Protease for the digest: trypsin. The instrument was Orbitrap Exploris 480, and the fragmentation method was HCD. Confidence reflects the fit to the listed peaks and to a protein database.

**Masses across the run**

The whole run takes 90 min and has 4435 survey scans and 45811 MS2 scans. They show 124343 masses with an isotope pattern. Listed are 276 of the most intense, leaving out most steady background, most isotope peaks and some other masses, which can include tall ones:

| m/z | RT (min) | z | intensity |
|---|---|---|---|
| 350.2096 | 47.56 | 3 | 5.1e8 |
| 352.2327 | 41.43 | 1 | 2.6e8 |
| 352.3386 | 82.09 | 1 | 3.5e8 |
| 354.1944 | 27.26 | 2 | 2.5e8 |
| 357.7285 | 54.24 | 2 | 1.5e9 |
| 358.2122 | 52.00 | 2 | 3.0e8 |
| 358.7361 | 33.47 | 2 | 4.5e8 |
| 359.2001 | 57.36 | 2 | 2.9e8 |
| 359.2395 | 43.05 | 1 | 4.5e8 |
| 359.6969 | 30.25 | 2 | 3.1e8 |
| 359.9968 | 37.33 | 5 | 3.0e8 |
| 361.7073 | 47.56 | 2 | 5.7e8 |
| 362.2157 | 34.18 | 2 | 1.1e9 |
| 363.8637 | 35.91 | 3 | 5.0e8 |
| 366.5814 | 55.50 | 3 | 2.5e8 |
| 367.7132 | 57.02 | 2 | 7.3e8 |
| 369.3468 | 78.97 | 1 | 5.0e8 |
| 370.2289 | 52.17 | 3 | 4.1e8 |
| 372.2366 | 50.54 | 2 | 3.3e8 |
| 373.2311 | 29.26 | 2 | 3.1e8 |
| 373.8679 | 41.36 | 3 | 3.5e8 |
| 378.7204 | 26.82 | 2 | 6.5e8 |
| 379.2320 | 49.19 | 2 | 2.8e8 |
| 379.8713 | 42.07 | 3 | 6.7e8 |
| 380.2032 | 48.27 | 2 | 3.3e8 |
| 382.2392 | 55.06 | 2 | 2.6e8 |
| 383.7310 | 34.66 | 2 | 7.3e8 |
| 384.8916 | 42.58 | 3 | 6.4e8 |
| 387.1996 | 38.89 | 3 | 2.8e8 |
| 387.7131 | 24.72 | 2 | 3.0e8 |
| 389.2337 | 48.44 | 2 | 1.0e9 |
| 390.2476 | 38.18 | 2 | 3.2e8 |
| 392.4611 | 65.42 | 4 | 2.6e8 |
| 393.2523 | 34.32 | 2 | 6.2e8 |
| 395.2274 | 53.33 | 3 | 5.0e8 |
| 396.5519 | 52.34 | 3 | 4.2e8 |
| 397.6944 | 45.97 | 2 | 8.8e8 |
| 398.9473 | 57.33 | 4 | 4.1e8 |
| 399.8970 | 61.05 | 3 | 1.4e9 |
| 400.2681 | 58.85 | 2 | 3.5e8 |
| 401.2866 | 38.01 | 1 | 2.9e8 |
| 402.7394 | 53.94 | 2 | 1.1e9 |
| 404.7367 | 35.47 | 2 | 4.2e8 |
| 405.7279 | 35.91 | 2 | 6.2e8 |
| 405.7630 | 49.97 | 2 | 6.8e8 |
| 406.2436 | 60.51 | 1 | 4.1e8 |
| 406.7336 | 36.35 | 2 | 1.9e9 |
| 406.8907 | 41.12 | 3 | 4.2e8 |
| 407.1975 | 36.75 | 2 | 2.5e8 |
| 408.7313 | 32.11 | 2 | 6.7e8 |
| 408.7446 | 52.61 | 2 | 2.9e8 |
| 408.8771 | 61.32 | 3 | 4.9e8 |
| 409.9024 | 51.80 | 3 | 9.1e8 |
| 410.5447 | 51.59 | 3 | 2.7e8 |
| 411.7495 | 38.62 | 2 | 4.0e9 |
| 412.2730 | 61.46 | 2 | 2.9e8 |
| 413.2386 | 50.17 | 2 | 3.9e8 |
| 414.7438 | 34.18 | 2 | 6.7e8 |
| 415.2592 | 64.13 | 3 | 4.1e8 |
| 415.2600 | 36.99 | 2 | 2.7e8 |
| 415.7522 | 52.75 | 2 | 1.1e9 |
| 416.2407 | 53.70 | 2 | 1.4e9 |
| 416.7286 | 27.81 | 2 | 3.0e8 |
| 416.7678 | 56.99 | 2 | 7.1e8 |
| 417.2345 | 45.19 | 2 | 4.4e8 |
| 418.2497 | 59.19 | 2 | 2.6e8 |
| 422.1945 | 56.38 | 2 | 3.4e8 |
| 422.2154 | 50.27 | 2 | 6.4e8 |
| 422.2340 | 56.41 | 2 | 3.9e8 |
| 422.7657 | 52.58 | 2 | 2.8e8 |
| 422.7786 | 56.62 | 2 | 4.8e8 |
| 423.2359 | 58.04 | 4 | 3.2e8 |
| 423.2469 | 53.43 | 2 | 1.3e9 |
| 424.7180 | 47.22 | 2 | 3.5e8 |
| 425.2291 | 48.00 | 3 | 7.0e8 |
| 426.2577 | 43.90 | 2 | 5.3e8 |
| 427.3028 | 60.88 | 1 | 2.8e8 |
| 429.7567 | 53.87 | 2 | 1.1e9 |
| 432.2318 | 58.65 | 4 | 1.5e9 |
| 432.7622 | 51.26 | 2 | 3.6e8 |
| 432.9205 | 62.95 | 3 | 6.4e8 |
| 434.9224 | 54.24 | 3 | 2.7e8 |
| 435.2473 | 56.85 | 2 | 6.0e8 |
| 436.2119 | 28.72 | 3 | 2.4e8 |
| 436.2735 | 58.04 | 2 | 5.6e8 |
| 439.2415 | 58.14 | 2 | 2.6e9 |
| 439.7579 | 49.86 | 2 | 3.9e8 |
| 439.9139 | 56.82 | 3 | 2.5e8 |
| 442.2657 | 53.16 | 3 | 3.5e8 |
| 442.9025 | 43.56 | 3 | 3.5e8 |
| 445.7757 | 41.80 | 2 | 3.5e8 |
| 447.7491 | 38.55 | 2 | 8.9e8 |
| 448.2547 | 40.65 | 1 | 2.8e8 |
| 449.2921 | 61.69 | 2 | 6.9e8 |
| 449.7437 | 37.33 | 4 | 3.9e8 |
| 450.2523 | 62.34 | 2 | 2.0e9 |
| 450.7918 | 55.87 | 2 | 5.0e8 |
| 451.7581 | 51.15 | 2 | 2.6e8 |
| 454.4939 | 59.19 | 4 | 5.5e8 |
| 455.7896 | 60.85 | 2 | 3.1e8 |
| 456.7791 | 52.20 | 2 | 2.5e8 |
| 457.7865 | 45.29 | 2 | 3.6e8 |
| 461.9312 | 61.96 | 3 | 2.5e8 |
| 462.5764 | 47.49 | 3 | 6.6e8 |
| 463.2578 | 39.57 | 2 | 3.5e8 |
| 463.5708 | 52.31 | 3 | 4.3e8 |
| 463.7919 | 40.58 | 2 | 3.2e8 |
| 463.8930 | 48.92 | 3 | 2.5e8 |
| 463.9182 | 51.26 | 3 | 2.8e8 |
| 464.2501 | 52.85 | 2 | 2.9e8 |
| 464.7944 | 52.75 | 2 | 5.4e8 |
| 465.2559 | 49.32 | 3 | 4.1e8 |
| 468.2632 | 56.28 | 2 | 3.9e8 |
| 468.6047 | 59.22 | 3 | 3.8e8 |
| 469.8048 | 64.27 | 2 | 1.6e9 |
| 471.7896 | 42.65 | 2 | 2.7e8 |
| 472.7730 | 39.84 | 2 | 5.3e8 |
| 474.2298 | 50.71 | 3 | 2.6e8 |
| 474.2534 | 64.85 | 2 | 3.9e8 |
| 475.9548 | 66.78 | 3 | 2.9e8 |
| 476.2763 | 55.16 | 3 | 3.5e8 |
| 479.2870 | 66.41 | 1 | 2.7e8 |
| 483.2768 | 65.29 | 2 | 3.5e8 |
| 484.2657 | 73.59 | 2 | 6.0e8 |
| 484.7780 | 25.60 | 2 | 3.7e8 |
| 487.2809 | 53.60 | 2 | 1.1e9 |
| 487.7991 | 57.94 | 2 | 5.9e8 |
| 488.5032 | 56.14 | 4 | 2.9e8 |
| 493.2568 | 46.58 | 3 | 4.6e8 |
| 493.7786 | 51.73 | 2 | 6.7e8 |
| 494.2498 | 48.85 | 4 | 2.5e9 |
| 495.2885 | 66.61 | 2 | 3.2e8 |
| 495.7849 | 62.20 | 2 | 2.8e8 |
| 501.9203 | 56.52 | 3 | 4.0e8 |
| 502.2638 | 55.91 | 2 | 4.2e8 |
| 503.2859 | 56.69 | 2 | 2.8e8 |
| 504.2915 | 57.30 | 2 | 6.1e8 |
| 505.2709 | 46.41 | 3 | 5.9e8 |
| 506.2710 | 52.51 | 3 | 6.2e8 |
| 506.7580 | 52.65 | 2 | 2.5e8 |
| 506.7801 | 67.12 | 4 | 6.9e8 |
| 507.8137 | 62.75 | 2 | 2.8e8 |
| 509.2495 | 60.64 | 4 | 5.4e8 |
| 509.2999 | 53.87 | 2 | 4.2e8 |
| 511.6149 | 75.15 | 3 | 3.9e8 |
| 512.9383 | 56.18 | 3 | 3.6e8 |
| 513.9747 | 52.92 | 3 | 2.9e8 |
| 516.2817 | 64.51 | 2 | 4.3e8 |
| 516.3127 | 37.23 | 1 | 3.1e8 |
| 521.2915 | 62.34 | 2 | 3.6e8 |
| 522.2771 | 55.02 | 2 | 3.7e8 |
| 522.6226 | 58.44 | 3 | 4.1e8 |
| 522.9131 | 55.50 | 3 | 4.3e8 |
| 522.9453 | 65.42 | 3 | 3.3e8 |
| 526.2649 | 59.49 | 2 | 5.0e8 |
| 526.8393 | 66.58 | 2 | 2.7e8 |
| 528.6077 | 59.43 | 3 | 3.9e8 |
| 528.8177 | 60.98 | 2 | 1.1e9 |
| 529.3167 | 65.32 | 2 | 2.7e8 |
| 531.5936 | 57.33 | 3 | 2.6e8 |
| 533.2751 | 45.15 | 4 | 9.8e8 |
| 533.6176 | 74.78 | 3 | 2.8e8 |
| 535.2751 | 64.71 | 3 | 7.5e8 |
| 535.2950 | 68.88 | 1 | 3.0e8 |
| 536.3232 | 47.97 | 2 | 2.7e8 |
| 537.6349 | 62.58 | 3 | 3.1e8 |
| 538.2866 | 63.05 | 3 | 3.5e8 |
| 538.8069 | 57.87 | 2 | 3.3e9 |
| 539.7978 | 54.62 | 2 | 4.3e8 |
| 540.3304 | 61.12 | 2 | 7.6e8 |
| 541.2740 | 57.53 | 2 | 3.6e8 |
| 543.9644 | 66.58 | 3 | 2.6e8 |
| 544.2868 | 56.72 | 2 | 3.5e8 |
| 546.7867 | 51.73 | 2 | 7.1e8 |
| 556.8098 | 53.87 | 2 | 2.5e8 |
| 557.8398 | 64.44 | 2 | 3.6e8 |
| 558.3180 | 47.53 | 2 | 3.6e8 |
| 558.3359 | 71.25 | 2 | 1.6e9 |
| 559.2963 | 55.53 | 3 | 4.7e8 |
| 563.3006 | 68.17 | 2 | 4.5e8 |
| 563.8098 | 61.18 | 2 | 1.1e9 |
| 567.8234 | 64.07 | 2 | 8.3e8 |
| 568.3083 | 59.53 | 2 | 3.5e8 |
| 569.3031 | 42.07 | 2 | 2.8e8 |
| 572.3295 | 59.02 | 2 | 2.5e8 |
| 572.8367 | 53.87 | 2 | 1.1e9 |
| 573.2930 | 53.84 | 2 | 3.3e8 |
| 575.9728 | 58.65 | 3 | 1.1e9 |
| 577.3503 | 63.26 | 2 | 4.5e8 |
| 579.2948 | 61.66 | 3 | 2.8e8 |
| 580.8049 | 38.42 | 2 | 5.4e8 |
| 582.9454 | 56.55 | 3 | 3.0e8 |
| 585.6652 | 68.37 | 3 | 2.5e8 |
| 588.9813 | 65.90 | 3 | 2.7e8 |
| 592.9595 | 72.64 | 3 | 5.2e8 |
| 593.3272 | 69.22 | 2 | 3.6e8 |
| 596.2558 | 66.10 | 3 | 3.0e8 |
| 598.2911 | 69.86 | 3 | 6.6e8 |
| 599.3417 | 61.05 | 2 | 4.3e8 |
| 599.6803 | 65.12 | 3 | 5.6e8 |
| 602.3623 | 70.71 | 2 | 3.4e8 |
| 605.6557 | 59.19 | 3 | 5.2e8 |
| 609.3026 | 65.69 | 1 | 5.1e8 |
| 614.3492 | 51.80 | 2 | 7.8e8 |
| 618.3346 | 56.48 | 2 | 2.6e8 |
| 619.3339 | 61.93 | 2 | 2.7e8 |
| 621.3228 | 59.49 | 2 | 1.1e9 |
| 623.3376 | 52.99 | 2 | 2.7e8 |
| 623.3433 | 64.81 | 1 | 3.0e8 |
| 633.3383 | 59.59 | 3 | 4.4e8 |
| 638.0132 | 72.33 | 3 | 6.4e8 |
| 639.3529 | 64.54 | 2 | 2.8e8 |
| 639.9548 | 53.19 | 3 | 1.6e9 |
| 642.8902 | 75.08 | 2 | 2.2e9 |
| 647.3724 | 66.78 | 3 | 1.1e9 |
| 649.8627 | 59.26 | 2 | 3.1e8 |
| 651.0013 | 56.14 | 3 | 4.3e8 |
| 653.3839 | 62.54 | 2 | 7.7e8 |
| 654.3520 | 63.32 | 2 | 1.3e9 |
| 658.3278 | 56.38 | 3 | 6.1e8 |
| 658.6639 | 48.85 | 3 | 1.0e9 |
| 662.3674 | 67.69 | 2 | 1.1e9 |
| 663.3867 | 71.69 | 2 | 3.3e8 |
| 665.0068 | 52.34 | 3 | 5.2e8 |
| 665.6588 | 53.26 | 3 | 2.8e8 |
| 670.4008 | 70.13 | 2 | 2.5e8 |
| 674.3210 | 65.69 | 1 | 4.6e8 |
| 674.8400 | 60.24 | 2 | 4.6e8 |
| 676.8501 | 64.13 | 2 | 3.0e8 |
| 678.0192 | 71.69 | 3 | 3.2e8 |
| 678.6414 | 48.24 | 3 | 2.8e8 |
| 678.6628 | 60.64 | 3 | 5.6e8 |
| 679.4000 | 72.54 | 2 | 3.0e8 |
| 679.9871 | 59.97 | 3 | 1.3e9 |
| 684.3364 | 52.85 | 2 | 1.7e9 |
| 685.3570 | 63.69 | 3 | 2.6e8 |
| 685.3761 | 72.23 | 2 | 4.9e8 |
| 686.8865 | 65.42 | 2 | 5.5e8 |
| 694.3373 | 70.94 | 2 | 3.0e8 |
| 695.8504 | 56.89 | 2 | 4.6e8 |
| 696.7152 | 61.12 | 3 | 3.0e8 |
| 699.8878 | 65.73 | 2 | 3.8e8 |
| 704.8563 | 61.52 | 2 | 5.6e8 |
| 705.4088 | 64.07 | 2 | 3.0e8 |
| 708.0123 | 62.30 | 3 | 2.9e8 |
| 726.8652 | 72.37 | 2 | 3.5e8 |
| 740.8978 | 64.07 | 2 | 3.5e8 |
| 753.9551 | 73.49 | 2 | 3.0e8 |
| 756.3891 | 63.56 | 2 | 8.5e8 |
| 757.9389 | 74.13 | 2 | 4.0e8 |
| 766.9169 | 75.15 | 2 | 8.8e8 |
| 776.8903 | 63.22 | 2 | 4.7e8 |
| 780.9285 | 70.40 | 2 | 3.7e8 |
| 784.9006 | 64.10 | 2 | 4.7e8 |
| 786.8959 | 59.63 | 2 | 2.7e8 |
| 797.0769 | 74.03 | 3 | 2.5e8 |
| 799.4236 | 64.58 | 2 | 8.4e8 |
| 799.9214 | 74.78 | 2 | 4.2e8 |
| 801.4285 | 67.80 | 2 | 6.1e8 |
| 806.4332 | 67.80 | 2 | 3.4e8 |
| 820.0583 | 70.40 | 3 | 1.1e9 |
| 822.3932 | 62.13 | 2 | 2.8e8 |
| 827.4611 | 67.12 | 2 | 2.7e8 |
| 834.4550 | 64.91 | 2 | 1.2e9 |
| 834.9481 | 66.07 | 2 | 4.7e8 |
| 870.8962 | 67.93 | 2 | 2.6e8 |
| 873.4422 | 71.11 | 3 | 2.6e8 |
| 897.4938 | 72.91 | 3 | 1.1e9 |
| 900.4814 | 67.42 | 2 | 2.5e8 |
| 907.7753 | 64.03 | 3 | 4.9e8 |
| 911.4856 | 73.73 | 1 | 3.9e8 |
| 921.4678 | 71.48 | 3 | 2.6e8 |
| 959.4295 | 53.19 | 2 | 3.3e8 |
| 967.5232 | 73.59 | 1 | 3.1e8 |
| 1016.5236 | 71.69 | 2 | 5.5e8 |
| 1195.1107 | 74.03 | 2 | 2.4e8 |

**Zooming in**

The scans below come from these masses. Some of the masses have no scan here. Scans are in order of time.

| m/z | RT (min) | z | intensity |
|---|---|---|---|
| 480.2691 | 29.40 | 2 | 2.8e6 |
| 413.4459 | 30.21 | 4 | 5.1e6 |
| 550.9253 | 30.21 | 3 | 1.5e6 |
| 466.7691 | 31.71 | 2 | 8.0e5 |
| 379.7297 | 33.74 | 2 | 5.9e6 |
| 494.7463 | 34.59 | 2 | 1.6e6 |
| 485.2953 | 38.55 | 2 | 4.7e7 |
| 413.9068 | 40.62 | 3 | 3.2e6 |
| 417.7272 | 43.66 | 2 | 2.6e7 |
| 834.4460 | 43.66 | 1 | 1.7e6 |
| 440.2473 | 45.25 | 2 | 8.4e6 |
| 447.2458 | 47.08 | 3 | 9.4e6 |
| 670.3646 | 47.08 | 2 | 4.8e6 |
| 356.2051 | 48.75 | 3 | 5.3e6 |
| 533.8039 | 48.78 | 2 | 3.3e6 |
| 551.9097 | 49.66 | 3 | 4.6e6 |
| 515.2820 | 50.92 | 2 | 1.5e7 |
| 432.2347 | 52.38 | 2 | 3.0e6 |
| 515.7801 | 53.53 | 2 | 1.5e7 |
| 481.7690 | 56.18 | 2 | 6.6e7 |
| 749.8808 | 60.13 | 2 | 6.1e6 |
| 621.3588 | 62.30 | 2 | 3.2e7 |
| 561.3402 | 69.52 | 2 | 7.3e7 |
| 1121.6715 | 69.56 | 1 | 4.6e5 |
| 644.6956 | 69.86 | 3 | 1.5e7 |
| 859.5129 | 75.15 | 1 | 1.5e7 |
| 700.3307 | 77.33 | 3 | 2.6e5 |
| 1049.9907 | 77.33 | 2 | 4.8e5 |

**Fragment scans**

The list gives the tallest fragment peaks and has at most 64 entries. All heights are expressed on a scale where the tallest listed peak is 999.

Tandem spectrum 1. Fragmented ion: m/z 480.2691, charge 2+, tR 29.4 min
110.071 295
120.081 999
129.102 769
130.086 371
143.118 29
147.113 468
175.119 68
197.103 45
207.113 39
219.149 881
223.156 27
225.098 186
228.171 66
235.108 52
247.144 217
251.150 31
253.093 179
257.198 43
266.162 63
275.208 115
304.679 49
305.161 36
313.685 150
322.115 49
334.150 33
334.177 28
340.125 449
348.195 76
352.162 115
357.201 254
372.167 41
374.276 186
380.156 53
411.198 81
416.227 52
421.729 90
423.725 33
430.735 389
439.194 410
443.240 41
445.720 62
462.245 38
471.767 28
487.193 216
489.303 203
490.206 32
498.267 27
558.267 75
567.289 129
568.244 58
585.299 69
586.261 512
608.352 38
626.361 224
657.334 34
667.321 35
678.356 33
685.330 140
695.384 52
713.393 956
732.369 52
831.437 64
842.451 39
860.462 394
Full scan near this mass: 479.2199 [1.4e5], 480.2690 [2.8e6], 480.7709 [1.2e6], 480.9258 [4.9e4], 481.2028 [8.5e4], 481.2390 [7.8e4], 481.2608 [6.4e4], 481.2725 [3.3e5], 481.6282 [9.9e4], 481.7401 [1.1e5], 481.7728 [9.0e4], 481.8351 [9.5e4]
Putative peptide: VFSHDVKK (prob. 99%)
Peak labels:
ion	m/z
imm. H	110.071
imm. F	120.081
y1-18	129.102
y1-17	130.086
y1	147.113
SH-28 internal	197.103
FS-28 internal	207.113
a2	219.149
SH internal	225.098
VK internal	228.171
FS internal	235.108
b2	247.144
HD internal	253.093
y2-18	257.198
y2	275.208
y5-18(2+)	304.679
y5(2+)	313.685
SHD-18 internal	322.115
b3	334.177
SHD internal	340.125
y6-18(2+)	348.195
HDV internal	352.162
y6(2+)	357.201
FSH internal	372.167
y3	374.276
y7-18(2+)	421.729
y7(2+)	430.735
SHDV internal	439.194
FSHD internal	487.193
y4	489.303
a5	558.267
b5	586.261
y5-18	608.352
y5	626.361
a6	657.334
b6-18	667.321
b6	685.330
y6-18	695.384
y6	713.393
y7-18	842.451
y7	860.462

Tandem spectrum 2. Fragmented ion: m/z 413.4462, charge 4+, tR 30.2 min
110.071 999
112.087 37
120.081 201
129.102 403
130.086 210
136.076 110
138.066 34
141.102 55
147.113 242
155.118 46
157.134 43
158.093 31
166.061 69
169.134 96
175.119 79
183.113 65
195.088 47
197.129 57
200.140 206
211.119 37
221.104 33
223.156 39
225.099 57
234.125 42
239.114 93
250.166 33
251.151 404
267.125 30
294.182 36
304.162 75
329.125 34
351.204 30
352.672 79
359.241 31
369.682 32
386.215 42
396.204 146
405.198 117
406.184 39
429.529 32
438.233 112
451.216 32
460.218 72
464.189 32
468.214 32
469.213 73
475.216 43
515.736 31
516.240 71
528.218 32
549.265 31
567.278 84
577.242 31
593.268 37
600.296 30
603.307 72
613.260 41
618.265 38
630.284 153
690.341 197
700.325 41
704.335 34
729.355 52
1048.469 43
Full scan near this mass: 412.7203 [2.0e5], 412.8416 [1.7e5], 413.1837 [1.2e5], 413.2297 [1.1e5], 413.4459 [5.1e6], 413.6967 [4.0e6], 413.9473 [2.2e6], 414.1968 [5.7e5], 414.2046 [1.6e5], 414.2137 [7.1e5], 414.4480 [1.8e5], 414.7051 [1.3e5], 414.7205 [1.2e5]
Putative peptide: NIHTHEGGTHESGFK (prob. 99%)
Peak labels:
ion	m/z
imm. H	110.071
imm. F	120.081
y1-18	129.102
y1-17	130.086
y1	147.113
a2	200.140
HT-28 internal	211.119
HT-18 internal	221.104
IH-28 internal	223.156
HT internal	239.114
IH internal	251.151
y2	294.182
y3	351.204
y6(2+)	352.672
y12(3+)	429.529
y4	438.233
y9-18(2+)	451.216
y9(2+)	460.218
y13(3+)	475.216
y10-18(2+)	515.736
y5-18	549.265
y5	567.278
y11(2+)	593.268
b5	603.307
y6	704.335
y10	1048.469

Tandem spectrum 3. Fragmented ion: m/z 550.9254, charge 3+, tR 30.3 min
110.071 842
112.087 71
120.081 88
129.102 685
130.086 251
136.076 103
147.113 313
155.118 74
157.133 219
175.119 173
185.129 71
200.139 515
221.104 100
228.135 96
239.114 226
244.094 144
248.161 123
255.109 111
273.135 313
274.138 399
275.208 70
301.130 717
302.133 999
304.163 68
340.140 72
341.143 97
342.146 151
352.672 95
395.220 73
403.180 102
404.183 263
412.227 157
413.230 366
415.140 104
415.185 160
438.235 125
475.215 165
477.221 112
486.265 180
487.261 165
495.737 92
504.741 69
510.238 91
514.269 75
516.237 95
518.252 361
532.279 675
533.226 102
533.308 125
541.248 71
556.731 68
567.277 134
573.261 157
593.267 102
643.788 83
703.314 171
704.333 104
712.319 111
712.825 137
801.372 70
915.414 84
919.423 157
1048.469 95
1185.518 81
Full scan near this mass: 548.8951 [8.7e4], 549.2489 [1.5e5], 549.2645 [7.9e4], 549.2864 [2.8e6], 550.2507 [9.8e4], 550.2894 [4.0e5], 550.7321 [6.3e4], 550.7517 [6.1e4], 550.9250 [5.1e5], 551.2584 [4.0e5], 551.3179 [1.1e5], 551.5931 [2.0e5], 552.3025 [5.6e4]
The same neutral mass as scan 2, at another charge and at about the same time. Recurring here: scan 2's y1, y4, y5, y6, y6(2+), y10, y11(2+) and y13(3+).
Putative peptide: NIHTHEGGTHESGFK (prob. 99%)
Peak labels:
ion	m/z
imm. H	110.071
imm. F	120.081
y1-18	129.102
y1-17	130.086
y1	147.113
a2	200.139
b2	228.135
EGG internal	244.094
y6(2+)	352.672
b8-17(2+)	415.185
y4	438.235
y13(3+)	475.215
y5	567.277
y11(2+)	593.267
y12(2+)	643.788
y13-18(2+)	703.314
y6	704.333
y13(2+)	712.319
y13(2+) M+1	712.825
y9	919.423
y10	1048.469
y11	1185.518

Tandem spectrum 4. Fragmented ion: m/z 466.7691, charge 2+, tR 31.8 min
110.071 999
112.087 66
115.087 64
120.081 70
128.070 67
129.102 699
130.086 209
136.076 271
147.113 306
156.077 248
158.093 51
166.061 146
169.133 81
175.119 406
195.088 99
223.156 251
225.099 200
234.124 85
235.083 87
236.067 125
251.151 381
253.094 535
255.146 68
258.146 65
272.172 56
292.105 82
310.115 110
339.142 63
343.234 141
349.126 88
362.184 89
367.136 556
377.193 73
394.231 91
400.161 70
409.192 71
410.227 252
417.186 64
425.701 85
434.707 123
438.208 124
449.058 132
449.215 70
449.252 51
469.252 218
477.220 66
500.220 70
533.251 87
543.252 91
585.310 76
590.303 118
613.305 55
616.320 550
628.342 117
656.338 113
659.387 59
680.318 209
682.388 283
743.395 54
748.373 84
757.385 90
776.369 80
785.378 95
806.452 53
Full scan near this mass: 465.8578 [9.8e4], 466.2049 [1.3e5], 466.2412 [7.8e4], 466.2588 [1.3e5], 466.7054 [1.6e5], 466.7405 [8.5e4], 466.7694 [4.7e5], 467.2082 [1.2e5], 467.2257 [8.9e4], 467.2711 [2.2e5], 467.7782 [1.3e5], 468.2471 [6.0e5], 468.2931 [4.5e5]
Putative peptide: LHGGPQPVK (prob. 98%)
Peak labels:
ion	m/z
imm. H	110.071
y1-18	129.102
y1-17	130.086
y1	147.113
a2	223.156
b2	251.151
y3	343.234
y8(2+)	410.227
b6	590.303
y7	682.388

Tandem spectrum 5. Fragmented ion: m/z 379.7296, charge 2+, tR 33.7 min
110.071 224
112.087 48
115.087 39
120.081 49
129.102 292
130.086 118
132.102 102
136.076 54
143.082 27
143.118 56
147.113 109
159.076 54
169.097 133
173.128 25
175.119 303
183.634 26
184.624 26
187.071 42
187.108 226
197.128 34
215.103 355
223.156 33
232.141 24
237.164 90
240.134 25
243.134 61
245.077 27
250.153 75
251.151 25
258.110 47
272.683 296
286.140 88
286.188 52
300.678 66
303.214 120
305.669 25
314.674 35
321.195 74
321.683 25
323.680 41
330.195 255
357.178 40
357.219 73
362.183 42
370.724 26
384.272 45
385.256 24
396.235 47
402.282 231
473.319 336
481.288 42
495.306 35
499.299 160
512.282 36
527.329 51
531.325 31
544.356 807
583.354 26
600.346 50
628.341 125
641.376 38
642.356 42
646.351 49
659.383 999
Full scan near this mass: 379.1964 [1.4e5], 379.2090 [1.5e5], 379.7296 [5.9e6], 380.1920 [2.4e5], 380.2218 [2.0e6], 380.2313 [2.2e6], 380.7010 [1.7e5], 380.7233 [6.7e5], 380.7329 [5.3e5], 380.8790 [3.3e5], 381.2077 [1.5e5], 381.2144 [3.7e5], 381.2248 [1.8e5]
Putative peptide: VDAAVKR (prob. 99%)
Peak labels:
ion	m/z
imm. R-17	112.087
AA-28 internal	115.087
AA internal	143.082
DA-28 internal	159.076
y1	175.119
DA internal	187.071
a2	187.108
b2	215.103
y4(2+)	237.164
DAA internal	258.110
y5(2+)	272.683
b3	286.140
y2-17	286.188
y2	303.214
y6-17(2+)	321.683
y6(2+)	330.195
b4	357.178
prec-18(2+)	370.724
y3-18	384.272
y3-17	385.256
y3	402.282
y4	473.319
y5-17	527.329
y5	544.356
y6-18	641.376
y6-17	642.356
y6	659.383

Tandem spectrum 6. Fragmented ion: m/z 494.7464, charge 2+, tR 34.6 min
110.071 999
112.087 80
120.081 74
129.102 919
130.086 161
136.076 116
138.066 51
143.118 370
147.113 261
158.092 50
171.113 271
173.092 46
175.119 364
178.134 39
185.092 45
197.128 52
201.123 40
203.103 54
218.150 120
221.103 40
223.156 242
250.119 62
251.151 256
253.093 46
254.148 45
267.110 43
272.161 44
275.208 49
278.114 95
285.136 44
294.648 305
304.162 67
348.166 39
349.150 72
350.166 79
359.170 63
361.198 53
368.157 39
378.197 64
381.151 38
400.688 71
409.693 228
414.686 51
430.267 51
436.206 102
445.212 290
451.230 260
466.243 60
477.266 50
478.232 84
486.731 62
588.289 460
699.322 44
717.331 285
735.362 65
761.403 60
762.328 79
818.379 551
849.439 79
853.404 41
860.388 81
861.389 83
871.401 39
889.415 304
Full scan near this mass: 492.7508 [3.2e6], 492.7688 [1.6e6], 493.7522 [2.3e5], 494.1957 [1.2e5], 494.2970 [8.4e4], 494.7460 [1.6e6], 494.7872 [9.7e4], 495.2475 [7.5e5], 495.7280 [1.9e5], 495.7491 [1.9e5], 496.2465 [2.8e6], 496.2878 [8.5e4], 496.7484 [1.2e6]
Putative peptide: VATEHFER (prob. 99%)
Peak labels:
ion	m/z
imm. H	110.071
imm. R-17	112.087
imm. F	120.081
a2	143.118
y1-17	158.092
b2	171.113
AT internal	173.092
y1	175.119
b3-18	254.148
EH internal	267.110
b3	272.161
HF internal	285.136
y4(2+)	294.648
y2	304.162
y5-18(2+)	350.166
y5(2+)	359.170
TEH internal	368.157
y6-18(2+)	400.688
y6(2+)	409.693
y7-18(2+)	436.206
y7(2+)	445.212
y3	451.230
y4	588.289
y5-18	699.322
y5	717.331
y6	818.379
y7-18	871.401
y7	889.415

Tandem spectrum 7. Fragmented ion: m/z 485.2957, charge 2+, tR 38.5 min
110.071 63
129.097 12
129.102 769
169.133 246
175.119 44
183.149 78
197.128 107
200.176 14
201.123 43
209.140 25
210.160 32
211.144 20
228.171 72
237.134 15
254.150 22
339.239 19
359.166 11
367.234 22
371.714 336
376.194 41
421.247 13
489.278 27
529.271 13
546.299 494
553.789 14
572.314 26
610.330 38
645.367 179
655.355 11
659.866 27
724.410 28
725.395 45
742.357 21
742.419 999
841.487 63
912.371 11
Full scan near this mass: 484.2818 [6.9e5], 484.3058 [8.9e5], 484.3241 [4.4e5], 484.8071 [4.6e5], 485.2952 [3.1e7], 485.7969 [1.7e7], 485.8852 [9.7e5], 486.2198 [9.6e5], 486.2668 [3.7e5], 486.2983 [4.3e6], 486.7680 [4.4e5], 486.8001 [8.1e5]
Putative peptide: KVPVGISNR (prob. 99%)
Peak labels:
ion	m/z
VP-28 internal	169.133
y1	175.119
VP internal	197.128
a2	200.176
IS internal	201.123
b2-18	210.160
b2-17	211.144
b2	228.171
PVG internal	254.150
y3-17	359.166
PVGI internal	367.234
y7(2+)	371.714
y3	376.194
y8(2+)	421.247
y4	489.278
y5-17	529.271
y5	546.299
y6	645.367
y7-18	724.410
y7-17	725.395
y7	742.419
y8	841.487

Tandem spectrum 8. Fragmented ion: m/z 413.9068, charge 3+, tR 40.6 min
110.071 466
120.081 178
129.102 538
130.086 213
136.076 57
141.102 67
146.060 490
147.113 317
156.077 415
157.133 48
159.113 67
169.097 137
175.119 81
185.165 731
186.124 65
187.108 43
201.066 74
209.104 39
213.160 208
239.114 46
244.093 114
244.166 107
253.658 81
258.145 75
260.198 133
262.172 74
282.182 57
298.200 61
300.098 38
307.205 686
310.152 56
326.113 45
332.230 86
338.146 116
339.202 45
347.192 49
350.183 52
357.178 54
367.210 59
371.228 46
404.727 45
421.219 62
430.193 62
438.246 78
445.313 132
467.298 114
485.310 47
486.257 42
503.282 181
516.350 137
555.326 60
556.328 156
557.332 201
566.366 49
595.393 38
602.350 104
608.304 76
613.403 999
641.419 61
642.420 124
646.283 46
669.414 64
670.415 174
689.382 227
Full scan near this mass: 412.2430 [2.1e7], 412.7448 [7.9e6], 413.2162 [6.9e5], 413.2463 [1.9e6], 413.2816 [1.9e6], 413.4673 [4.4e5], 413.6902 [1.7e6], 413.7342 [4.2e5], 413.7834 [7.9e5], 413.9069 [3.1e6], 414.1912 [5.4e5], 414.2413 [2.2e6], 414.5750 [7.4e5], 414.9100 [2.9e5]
Putative peptide: KTHALSVNELK (prob. 99%)
Peak labels:
ion	m/z
imm. H	110.071
y1-18	129.102
y1-17	130.086
y1	147.113
y2	260.198
THA internal	310.152
b3-17	350.183
NEL internal	357.178
b3	367.210
y3-18	371.228
b4-17	421.219
SVNE internal	430.193
b4	438.246
y4-17	486.257
y4	503.282
y5	602.350
y6	689.382

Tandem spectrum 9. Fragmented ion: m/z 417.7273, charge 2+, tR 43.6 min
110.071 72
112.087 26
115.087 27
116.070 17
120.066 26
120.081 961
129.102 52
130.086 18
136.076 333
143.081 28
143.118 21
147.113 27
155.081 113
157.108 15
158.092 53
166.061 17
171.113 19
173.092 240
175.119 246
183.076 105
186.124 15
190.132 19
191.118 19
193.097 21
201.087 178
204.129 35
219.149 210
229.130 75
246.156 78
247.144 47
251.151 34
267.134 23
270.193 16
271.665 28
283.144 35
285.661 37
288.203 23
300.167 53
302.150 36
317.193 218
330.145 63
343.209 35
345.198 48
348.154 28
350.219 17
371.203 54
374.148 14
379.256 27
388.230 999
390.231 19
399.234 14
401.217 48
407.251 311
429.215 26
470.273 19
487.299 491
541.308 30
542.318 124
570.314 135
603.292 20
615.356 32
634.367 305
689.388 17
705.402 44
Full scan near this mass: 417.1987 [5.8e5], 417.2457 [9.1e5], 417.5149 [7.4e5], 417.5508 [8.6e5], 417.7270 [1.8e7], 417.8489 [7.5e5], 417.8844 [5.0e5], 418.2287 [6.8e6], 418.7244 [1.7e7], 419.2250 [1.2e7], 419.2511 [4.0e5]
Putative peptide: EAFVAAAR (prob. 99%)
Peak labels:
ion	m/z
imm. R-17	112.087
AA-28 internal	115.087
imm. F	120.081
AA internal	143.081
VA-28 internal	143.118
y1-18	157.108
y1-17	158.092
VA internal	171.113
a2	173.092
y1	175.119
b2-18	183.076
b2	201.087
FV-28 internal	219.149
y2-17	229.130
y2	246.156
FV internal	247.144
y3-17	300.167
y3	317.193
b3-18	330.145
b3	348.154
y4-17	371.203
y4	388.230
b4-18	429.215
y5-17	470.273
y5	487.299
y6	634.367
y7	705.402

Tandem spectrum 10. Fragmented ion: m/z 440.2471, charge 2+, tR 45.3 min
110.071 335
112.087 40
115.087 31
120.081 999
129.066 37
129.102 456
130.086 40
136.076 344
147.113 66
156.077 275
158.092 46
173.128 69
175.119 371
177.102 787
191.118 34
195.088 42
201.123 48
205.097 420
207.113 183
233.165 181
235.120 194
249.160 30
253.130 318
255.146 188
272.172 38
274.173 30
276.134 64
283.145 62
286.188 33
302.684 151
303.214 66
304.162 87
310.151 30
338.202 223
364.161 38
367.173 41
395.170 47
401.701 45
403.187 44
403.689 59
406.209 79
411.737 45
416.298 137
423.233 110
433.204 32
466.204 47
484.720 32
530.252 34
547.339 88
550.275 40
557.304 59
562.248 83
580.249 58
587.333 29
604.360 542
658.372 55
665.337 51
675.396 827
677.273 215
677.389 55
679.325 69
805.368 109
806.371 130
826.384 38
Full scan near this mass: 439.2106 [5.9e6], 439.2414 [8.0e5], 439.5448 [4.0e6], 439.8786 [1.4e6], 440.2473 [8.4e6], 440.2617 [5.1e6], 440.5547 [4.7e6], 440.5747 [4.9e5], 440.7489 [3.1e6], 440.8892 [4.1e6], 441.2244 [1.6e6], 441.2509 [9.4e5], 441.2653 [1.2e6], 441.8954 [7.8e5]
Putative peptide: GFAGMIKR (prob. 99%)
Peak labels:
ion	m/z
imm. R-17	112.087
imm. F	120.081
AG internal	129.066
y1-17	158.092
y1	175.119
a2	177.102
b2	205.097
y4(2+)	274.173
b3	276.134
y2-17	286.188
y5(2+)	302.684
y2	303.214
y6(2+)	338.202
y7(2+)	411.737
y3	416.298
y4	547.339
y5-17	587.333
y5	604.360
y6-17	658.372
y6	675.396
Probably mixed in: LSFYKDEEER [z=3] - b2 201.123, y2 304.162, y3 433.204, y4 562.248, y5 677.273, y6 805.368

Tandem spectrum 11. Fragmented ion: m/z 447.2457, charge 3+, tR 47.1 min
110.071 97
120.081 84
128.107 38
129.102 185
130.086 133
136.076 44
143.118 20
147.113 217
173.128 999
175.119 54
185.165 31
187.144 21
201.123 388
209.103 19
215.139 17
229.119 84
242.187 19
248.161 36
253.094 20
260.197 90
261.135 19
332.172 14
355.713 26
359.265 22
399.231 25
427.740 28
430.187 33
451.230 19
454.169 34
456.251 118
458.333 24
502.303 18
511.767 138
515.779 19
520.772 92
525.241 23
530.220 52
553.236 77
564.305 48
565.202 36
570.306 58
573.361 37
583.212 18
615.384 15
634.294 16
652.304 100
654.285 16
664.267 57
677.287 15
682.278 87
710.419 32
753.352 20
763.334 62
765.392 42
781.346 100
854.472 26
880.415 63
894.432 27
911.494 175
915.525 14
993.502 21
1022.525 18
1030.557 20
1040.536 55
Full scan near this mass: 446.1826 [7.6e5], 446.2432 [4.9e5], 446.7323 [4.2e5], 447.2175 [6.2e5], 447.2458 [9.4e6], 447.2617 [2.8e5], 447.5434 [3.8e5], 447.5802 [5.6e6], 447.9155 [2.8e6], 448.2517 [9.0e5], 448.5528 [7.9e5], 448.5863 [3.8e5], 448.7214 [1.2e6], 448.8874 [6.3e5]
Putative peptide: SIVEGGSHDVVLK (prob. 99%)
Peak labels:
ion	m/z
imm. H	110.071
y1-18	129.102
y1-17	130.086
y1	147.113
a2	173.128
b2	201.123
VE internal	229.119
y2-18	242.187
HD internal	253.094
y2	260.197
y6(2+)	355.713
y3	359.265
y7(2+)	399.231
y8(2+)	427.740
HDVV internal	451.230
y9(2+)	456.251
y4	458.333
y10-18(2+)	511.767
y10(2+)	520.772
y11(2+)	570.306
y5	573.361
y6	710.419
y8	854.472
y9	911.494
y10-18	1022.525
y10	1040.536

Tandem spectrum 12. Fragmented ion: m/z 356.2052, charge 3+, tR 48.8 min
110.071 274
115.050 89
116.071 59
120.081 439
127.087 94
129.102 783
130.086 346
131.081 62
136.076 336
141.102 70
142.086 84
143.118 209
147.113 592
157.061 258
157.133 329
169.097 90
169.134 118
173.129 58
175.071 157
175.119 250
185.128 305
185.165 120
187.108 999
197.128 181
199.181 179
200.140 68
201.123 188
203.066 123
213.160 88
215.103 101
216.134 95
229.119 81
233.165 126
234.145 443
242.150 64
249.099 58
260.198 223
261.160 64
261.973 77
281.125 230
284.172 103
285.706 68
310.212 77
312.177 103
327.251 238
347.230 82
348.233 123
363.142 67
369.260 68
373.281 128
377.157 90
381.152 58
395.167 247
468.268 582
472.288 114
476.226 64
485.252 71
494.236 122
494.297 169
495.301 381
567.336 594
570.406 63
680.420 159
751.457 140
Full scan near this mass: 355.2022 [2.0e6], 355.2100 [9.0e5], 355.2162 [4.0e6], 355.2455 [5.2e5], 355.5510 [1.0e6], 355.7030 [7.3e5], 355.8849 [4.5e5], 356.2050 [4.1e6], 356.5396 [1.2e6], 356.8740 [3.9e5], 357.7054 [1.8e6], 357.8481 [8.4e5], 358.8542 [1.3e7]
Putative peptide: SDIAIVGVHR (prob. 99%)
Peak labels:
ion	m/z
imm. H	110.071
a2	175.071
y1	175.119
b2	203.066
y5(2+)	284.172
y2	312.177
y4	468.268
y5	567.336
y6	680.420
y7	751.457

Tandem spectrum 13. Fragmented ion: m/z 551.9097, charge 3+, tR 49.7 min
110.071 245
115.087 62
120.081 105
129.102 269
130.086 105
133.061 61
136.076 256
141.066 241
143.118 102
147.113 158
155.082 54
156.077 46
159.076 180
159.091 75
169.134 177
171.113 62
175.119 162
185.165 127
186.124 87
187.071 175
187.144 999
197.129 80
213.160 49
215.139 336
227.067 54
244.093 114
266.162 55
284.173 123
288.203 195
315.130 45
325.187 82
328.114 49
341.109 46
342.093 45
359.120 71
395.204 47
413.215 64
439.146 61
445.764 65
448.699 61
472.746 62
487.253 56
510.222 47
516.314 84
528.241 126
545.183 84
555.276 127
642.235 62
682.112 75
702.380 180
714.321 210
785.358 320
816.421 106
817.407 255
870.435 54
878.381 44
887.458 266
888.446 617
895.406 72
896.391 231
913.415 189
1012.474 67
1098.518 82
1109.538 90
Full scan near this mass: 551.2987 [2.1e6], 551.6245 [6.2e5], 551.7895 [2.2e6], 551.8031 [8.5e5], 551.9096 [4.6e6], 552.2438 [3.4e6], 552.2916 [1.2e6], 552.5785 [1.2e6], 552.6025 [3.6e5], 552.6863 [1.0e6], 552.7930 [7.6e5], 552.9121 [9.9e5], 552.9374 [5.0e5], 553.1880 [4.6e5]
Putative peptide: ADQDDPVQAWDEHK (prob. 99%)
Peak labels:
ion	m/z
imm. H	110.071
y1-18	129.102
y1-17	130.086
y1	147.113
a2	159.076
imm. W	159.091
b2	187.071
y2-18	266.162
y2	284.173
b3	315.130
PVQ internal	325.187
DDP internal	328.114
DQD internal	359.120
y3-18	395.204
y3	413.215
y7-17(2+)	448.699
y4	528.241
b5	545.183
y9(2+)	555.276
b6	642.235
y5	714.321
y6	785.358
y7-18	895.406
y7-17	896.391
y7	913.415
y9	1109.538
Probably mixed in: TLANGEVELR [z=2] - y1 175.119, b2 215.139, y2 288.203, y4 516.314, y6 702.380, y7 816.421, y8 887.458

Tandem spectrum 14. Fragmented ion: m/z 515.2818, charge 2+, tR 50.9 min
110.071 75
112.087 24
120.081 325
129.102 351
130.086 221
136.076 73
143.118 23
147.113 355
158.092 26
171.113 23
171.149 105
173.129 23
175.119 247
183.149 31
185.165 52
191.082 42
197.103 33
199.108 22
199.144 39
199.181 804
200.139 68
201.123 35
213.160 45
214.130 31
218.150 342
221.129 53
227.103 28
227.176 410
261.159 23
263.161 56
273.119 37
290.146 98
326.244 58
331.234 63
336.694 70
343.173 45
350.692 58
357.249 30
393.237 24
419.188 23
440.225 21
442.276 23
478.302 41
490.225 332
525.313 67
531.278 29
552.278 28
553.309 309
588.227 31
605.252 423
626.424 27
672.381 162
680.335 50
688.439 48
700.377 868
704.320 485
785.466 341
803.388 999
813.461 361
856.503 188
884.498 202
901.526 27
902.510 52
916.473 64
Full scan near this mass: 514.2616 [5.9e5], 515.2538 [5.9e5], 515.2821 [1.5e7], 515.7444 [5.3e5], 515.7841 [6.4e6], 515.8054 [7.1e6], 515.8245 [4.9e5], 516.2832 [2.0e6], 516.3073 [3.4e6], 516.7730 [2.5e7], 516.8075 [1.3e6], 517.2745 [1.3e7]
Putative peptide: no peptide assigned

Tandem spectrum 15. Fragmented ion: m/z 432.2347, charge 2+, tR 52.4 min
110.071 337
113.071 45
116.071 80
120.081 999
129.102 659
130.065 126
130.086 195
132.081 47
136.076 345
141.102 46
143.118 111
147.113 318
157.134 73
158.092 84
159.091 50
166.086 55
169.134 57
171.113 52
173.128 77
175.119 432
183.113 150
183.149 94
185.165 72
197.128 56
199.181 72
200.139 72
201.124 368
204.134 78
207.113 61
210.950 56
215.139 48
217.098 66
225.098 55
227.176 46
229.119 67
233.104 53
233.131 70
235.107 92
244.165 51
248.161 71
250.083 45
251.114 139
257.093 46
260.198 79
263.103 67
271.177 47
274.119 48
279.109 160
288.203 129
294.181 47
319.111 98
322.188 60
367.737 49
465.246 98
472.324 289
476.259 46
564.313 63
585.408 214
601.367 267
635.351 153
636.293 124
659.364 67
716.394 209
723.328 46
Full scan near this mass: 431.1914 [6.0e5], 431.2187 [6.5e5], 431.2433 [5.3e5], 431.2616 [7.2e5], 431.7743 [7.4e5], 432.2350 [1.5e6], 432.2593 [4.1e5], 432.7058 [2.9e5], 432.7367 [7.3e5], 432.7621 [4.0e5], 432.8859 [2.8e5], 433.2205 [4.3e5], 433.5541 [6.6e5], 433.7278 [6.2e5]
Putative peptide: FDEAIIR (prob. 95%)
Peak labels:
ion	m/z
imm. F	120.081
y1-17	158.092
y1	175.119
a2	235.107
b2	263.103
y2-17	271.177
y2	288.203
y4	472.324
y5	601.367
y6	716.394

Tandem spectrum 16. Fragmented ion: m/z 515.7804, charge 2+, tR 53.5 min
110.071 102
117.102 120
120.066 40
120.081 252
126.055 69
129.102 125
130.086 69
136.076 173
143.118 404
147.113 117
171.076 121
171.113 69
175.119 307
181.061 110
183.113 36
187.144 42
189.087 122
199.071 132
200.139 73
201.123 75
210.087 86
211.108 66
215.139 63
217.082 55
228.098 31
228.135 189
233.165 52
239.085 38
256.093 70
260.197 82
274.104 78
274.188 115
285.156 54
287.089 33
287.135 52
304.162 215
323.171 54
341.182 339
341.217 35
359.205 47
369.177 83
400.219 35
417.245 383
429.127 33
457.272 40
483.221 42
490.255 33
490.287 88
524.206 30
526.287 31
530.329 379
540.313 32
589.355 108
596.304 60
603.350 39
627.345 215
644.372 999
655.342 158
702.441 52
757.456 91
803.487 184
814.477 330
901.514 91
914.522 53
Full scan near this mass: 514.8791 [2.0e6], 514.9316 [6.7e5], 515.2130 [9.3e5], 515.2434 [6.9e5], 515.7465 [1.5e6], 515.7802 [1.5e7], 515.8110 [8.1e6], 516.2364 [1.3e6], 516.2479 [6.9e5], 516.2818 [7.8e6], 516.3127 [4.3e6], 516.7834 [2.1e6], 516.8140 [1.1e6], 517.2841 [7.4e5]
Putative peptide: ESGINLIER (prob. 99%)
Peak labels:
ion	m/z
GI-28 internal	143.118
GI internal	171.113
y1	175.119
a2	189.087
b2-18	199.071
IN-28 internal	200.139
b2	217.082
IN internal	228.135
b3-18	256.093
b3	274.104
GIN internal	285.156
y2-17	287.135
y2	304.162
INL internal	341.217
b4-18	369.177
y3-17	400.219
y3	417.245
b5-18	483.221
y4	530.329
b6-18	596.304
y5-17	627.345
y5	644.372
y6	757.456
y7	814.477
y8	901.514

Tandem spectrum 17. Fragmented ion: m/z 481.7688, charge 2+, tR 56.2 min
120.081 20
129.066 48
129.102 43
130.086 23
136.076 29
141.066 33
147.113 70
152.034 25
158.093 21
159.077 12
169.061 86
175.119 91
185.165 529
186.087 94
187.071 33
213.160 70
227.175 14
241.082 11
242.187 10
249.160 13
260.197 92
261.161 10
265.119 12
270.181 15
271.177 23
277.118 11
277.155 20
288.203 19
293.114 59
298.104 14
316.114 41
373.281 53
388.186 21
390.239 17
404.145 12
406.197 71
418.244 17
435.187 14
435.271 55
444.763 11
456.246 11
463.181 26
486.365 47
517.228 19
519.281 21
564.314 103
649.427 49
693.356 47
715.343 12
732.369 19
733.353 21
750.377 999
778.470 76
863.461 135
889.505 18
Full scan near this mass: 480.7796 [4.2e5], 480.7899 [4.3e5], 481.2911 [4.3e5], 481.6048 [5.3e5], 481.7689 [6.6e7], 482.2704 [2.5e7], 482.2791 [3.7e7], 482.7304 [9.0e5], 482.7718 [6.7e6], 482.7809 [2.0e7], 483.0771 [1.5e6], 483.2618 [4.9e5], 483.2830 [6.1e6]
Putative peptide: VLGEEFIR (prob. 99%)
Peak labels:
ion	m/z
imm. F	120.081
y1-17	158.093
GE-28 internal	159.077
GE-18 internal	169.061
y1	175.119
a2	185.165
GE internal	187.071
b2	213.160
a3	242.187
FI internal	261.161
b3	270.181
y2-17	271.177
EF internal	277.118
y2	288.203
GEE-18 internal	298.104
GEE internal	316.114
y3-17	418.244
y3	435.271
GEEF internal	463.181
y4	564.314
y5	693.356
y6-18	732.369
y6-17	733.353
y6	750.377
y7	863.461

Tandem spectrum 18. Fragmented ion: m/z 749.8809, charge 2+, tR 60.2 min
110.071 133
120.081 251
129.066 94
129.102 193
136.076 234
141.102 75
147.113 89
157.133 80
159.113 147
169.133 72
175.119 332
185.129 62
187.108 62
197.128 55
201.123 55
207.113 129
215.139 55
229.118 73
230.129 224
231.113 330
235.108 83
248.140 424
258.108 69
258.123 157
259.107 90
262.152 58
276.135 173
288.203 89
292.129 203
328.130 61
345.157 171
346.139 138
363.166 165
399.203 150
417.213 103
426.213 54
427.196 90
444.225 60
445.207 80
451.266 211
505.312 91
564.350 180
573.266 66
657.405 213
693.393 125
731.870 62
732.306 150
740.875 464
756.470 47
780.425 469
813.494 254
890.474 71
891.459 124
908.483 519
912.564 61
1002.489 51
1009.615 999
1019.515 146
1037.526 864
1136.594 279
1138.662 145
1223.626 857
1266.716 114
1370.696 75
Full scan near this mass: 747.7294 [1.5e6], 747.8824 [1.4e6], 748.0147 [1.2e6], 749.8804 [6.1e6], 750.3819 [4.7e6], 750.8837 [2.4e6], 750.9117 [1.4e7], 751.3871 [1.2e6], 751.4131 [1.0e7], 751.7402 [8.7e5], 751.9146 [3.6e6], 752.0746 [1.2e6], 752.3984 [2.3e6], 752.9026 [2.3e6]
Putative peptide: QFSVEQSEIYLR (prob. 99%)
Peak labels:
ion	m/z
imm. F	120.081
imm. Y	136.076
SV-28 internal	159.113
y1	175.119
SV internal	187.108
VE-28 internal	201.123
FS-28 internal	207.113
VE internal	229.118
FS internal	235.108
a2	248.140
EQ internal	258.108
b2-18	258.123
b2-17	259.107
b2	276.135
y2	288.203
b3-18	345.157
b3-17	346.139
b3	363.166
b4-18	444.225
b4-17	445.207
y3	451.266
y4	564.350
b5-18	573.266
y5	693.393
prec-18(2+)	740.875
y6	780.425
y7-18	890.474
y7-17	891.459
y7	908.483
y8-18	1019.515
y8	1037.526
y9	1136.594
y10	1223.626
y11	1370.696

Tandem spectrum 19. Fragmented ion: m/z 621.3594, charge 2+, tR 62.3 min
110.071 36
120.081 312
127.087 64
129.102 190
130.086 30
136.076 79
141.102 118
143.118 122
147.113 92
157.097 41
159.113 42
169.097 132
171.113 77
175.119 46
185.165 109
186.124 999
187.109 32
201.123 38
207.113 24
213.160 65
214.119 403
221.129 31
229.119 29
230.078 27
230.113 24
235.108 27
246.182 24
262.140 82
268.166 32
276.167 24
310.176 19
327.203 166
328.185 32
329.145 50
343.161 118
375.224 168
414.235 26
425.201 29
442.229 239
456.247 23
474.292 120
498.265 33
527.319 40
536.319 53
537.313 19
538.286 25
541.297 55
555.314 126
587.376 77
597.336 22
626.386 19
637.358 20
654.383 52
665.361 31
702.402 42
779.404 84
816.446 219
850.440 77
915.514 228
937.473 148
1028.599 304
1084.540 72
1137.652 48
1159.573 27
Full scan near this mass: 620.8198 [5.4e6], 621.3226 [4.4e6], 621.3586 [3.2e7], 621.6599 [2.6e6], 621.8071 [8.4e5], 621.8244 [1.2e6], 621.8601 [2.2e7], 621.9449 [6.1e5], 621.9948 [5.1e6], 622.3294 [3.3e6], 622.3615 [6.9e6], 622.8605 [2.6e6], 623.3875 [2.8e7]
Putative peptide: NVLVNDLVLDK (prob. 99%)
Peak labels:
ion	m/z
y1-18	129.102
y1-17	130.086
y1	147.113
VL-28 internal	185.165
a2	186.124
DL-28 internal	201.123
VL internal	213.160
b2	214.119
DL internal	229.119
ND internal	230.078
y2	262.140
b3-17	310.176
b3	327.203
DLV internal	328.185
VND internal	329.145
NDL internal	343.161
y3	375.224
LVND internal	442.229
y4	474.292
y5	587.376
y6	702.402
y7	816.446
y8	915.514
y9	1028.599

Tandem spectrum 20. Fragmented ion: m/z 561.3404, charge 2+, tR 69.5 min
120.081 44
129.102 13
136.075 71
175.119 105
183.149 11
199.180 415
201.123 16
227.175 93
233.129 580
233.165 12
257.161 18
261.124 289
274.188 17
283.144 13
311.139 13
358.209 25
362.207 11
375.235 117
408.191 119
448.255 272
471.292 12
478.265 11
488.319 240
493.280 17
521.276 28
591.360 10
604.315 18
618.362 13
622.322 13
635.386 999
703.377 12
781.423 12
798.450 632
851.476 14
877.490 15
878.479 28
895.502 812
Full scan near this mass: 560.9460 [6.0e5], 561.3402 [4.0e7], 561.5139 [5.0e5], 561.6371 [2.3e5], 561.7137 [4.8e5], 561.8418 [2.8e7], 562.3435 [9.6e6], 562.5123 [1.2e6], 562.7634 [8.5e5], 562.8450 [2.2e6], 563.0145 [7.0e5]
Putative peptide: LLPYFITVR (prob. 99%)
Peak labels:
ion	m/z
imm. F	120.081
imm. Y	136.075
y1	175.119
a2	199.180
TV internal	201.123
b2	227.175
PY-28 internal	233.129
y2-17	257.161
PY internal	261.124
y2	274.188
YF-28 internal	283.144
YF internal	311.139
y3-17	358.209
FIT internal	362.207
y3	375.235
PYF internal	408.191
y7(2+)	448.255
y4-17	471.292
y4	488.319
LPYF internal	521.276
y5-17	618.362
PYFIT internal	622.322
y5	635.386
y6-17	781.423
y6	798.450
y7-18	877.490
y7-17	878.479
y7	895.502

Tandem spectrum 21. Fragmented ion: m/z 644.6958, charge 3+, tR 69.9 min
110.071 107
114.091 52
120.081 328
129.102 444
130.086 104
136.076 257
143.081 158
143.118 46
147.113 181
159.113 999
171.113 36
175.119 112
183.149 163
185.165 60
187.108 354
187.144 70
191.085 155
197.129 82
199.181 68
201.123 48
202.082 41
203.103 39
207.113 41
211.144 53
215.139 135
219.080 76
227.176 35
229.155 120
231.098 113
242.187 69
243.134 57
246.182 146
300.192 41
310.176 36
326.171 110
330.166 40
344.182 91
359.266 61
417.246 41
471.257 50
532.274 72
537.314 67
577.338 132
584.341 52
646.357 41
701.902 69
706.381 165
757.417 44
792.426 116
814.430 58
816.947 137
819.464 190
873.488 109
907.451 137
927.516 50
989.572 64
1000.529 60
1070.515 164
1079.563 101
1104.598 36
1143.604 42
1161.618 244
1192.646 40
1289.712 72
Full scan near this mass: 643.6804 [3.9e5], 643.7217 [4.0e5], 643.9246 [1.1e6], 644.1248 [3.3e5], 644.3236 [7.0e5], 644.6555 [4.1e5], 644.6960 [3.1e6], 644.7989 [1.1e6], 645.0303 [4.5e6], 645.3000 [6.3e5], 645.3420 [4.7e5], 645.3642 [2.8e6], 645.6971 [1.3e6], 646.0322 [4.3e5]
Putative peptide: SVITELKGDGILESMIVK (prob. 99%)
Peak labels:
ion	m/z
y1-18	129.102
y1-17	130.086
GI-28 internal	143.118
y1	147.113
a2	159.113
GI internal	171.113
b2	187.108
IT-28 internal	187.144
SM-28 internal	191.085
IT-18 internal	197.129
IL-28 internal	199.181
TE-28 internal	203.103
IT internal	215.139
SM internal	219.080
IL internal	227.176
y2-17	229.155
TE internal	231.098
LK internal	242.187
EL internal	243.134
y2	246.182
b3	300.192
ITE-18 internal	326.171
LES internal	330.166
ITE internal	344.182
y3	359.266
y5	577.338
y13(2+)	701.902
y6	706.381
y14-18(2+)	757.417
y15(2+)	816.947
y7	819.464
y16(2+)	873.488
y9	989.572
b10	1000.529
y10	1104.598
y11-18	1143.604
y11	1161.618
y12	1289.712

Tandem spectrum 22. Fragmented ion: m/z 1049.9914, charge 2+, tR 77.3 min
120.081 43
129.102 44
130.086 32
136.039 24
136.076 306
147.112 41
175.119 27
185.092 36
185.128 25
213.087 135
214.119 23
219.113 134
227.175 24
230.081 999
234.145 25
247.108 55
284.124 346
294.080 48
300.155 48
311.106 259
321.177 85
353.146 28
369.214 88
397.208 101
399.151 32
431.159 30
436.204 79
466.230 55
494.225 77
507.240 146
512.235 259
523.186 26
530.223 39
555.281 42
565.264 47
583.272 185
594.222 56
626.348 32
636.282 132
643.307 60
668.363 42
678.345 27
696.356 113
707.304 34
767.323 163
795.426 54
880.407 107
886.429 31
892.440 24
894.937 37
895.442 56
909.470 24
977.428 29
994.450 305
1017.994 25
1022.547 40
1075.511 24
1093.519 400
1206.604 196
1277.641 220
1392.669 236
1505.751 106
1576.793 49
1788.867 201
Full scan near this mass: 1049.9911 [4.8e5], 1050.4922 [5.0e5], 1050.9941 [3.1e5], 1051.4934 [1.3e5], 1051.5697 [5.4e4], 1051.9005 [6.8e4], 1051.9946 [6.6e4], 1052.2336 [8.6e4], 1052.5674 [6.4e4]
Putative peptide: YM[Oxidation]PDALDAIVNLMEADSSK (prob. 99%)
Peak labels:
ion	m/z
y1-18	129.102
y1-17	130.086
imm. Y	136.076
y1	147.112
PD-28 internal	185.092
AL internal	185.128
PD internal	213.087
VN internal	214.119
y2	234.145
b2-64	247.108
PDA internal	284.124
DAL internal	300.155
b2	311.106
y3	321.177
PDAL internal	397.208
M[Oxidation]PDA internal	431.159
y4	436.204
y5	507.240
PDALD internal	512.235
b4	523.186
b5-64	530.223
PDALDA internal	583.272
b5	594.222
y6	636.282
b6-64	643.307
b6	707.304
y7	767.323
y8	880.407
y17-17(2+)	886.429
y17(2+)	894.937
y17(2+) M+1	895.442
y9-17	977.428
y9	994.450
prec-64(2+)	1017.994
y10-18	1075.511
y10	1093.519
y11	1206.604
y12	1277.641
y13	1392.669
y14	1505.751
y15	1576.793
y17	1788.867

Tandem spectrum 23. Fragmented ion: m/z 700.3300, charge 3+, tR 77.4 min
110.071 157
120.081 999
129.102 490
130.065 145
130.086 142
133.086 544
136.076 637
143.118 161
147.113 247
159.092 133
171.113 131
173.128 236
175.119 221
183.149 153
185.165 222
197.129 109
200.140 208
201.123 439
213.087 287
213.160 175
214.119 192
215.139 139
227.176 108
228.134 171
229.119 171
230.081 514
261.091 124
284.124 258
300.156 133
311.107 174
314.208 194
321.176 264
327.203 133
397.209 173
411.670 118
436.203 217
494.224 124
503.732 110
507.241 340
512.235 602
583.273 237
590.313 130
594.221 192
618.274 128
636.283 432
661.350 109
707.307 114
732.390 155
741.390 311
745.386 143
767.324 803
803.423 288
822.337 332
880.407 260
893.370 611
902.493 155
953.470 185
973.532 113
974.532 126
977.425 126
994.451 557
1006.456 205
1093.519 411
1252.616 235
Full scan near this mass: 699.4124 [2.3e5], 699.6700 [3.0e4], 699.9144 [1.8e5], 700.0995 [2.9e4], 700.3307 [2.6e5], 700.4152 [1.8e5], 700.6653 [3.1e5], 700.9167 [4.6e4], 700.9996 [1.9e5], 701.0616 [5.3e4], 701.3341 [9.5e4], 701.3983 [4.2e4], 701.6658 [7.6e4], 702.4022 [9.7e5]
The same neutral mass as scan 22, at another charge and at about the same time. Shared peaks include scan 22's y3, y4, y5, y6, y7, y8, y9 and y10.
Putative peptide: YM[Oxidation]PDALDAIVNLMEADSSK (prob. 99%)
Peak labels:
ion	m/z
y1-18	129.102
y1-17	130.086
imm. Y	136.076
y1	147.113
PDA internal	284.124
DAL internal	300.156
b2	311.107
y3	321.176
IVN internal	327.203
PDAL internal	397.209
y4	436.203
y5	507.241
PDALD internal	512.235
PDALDA internal	583.273
b5	594.221
y6-18	618.274
y6	636.283
b6	707.307
y7	767.324
b7	822.337
y8	880.407
b8	893.370
y9-17	977.425
y9	994.451
b9	1006.456
y10	1093.519

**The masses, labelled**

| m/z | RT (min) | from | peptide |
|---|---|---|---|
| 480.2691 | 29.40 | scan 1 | VFSHDVKK |
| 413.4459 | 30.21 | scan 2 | NIHTHEGGTHESGFK |
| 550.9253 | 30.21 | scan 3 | NIHTHEGGTHESGFK |
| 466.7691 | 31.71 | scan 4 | LHGGPQPVK |
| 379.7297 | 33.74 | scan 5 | VDAAVKR |
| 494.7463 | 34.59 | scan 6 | VATEHFER |
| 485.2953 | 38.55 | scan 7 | KVPVGISNR |
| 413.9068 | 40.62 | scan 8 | KTHALSVNELK |
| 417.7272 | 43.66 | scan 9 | EAFVAAAR |
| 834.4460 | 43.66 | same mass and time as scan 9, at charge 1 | EAFVAAAR |
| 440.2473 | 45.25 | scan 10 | GFAGMIKR |
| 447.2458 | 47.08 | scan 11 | SIVEGGSHDVVLK |
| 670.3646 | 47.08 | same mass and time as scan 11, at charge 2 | SIVEGGSHDVVLK |
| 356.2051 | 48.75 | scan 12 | SDIAIVGVHR |
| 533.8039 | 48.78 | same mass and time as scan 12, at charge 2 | SDIAIVGVHR |
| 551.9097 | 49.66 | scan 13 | ADQDDPVQAWDEHK |
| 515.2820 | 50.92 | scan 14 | unlabelled |
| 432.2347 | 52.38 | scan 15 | FDEAIIR |
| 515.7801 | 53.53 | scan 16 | ESGINLIER |
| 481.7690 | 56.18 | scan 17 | VLGEEFIR |
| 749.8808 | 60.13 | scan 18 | QFSVEQSEIYLR |
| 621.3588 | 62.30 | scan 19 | NVLVNDLVLDK |
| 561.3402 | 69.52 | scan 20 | LLPYFITVR |
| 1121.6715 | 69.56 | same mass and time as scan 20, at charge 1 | LLPYFITVR |
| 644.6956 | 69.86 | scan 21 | SVITELKGDGILESMIVK |
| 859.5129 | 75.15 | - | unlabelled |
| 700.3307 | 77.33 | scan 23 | YM[Oxidation]PDALDAIVNLMEADSSK |
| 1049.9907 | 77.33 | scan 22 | YM[Oxidation]PDALDAIVNLMEADSSK |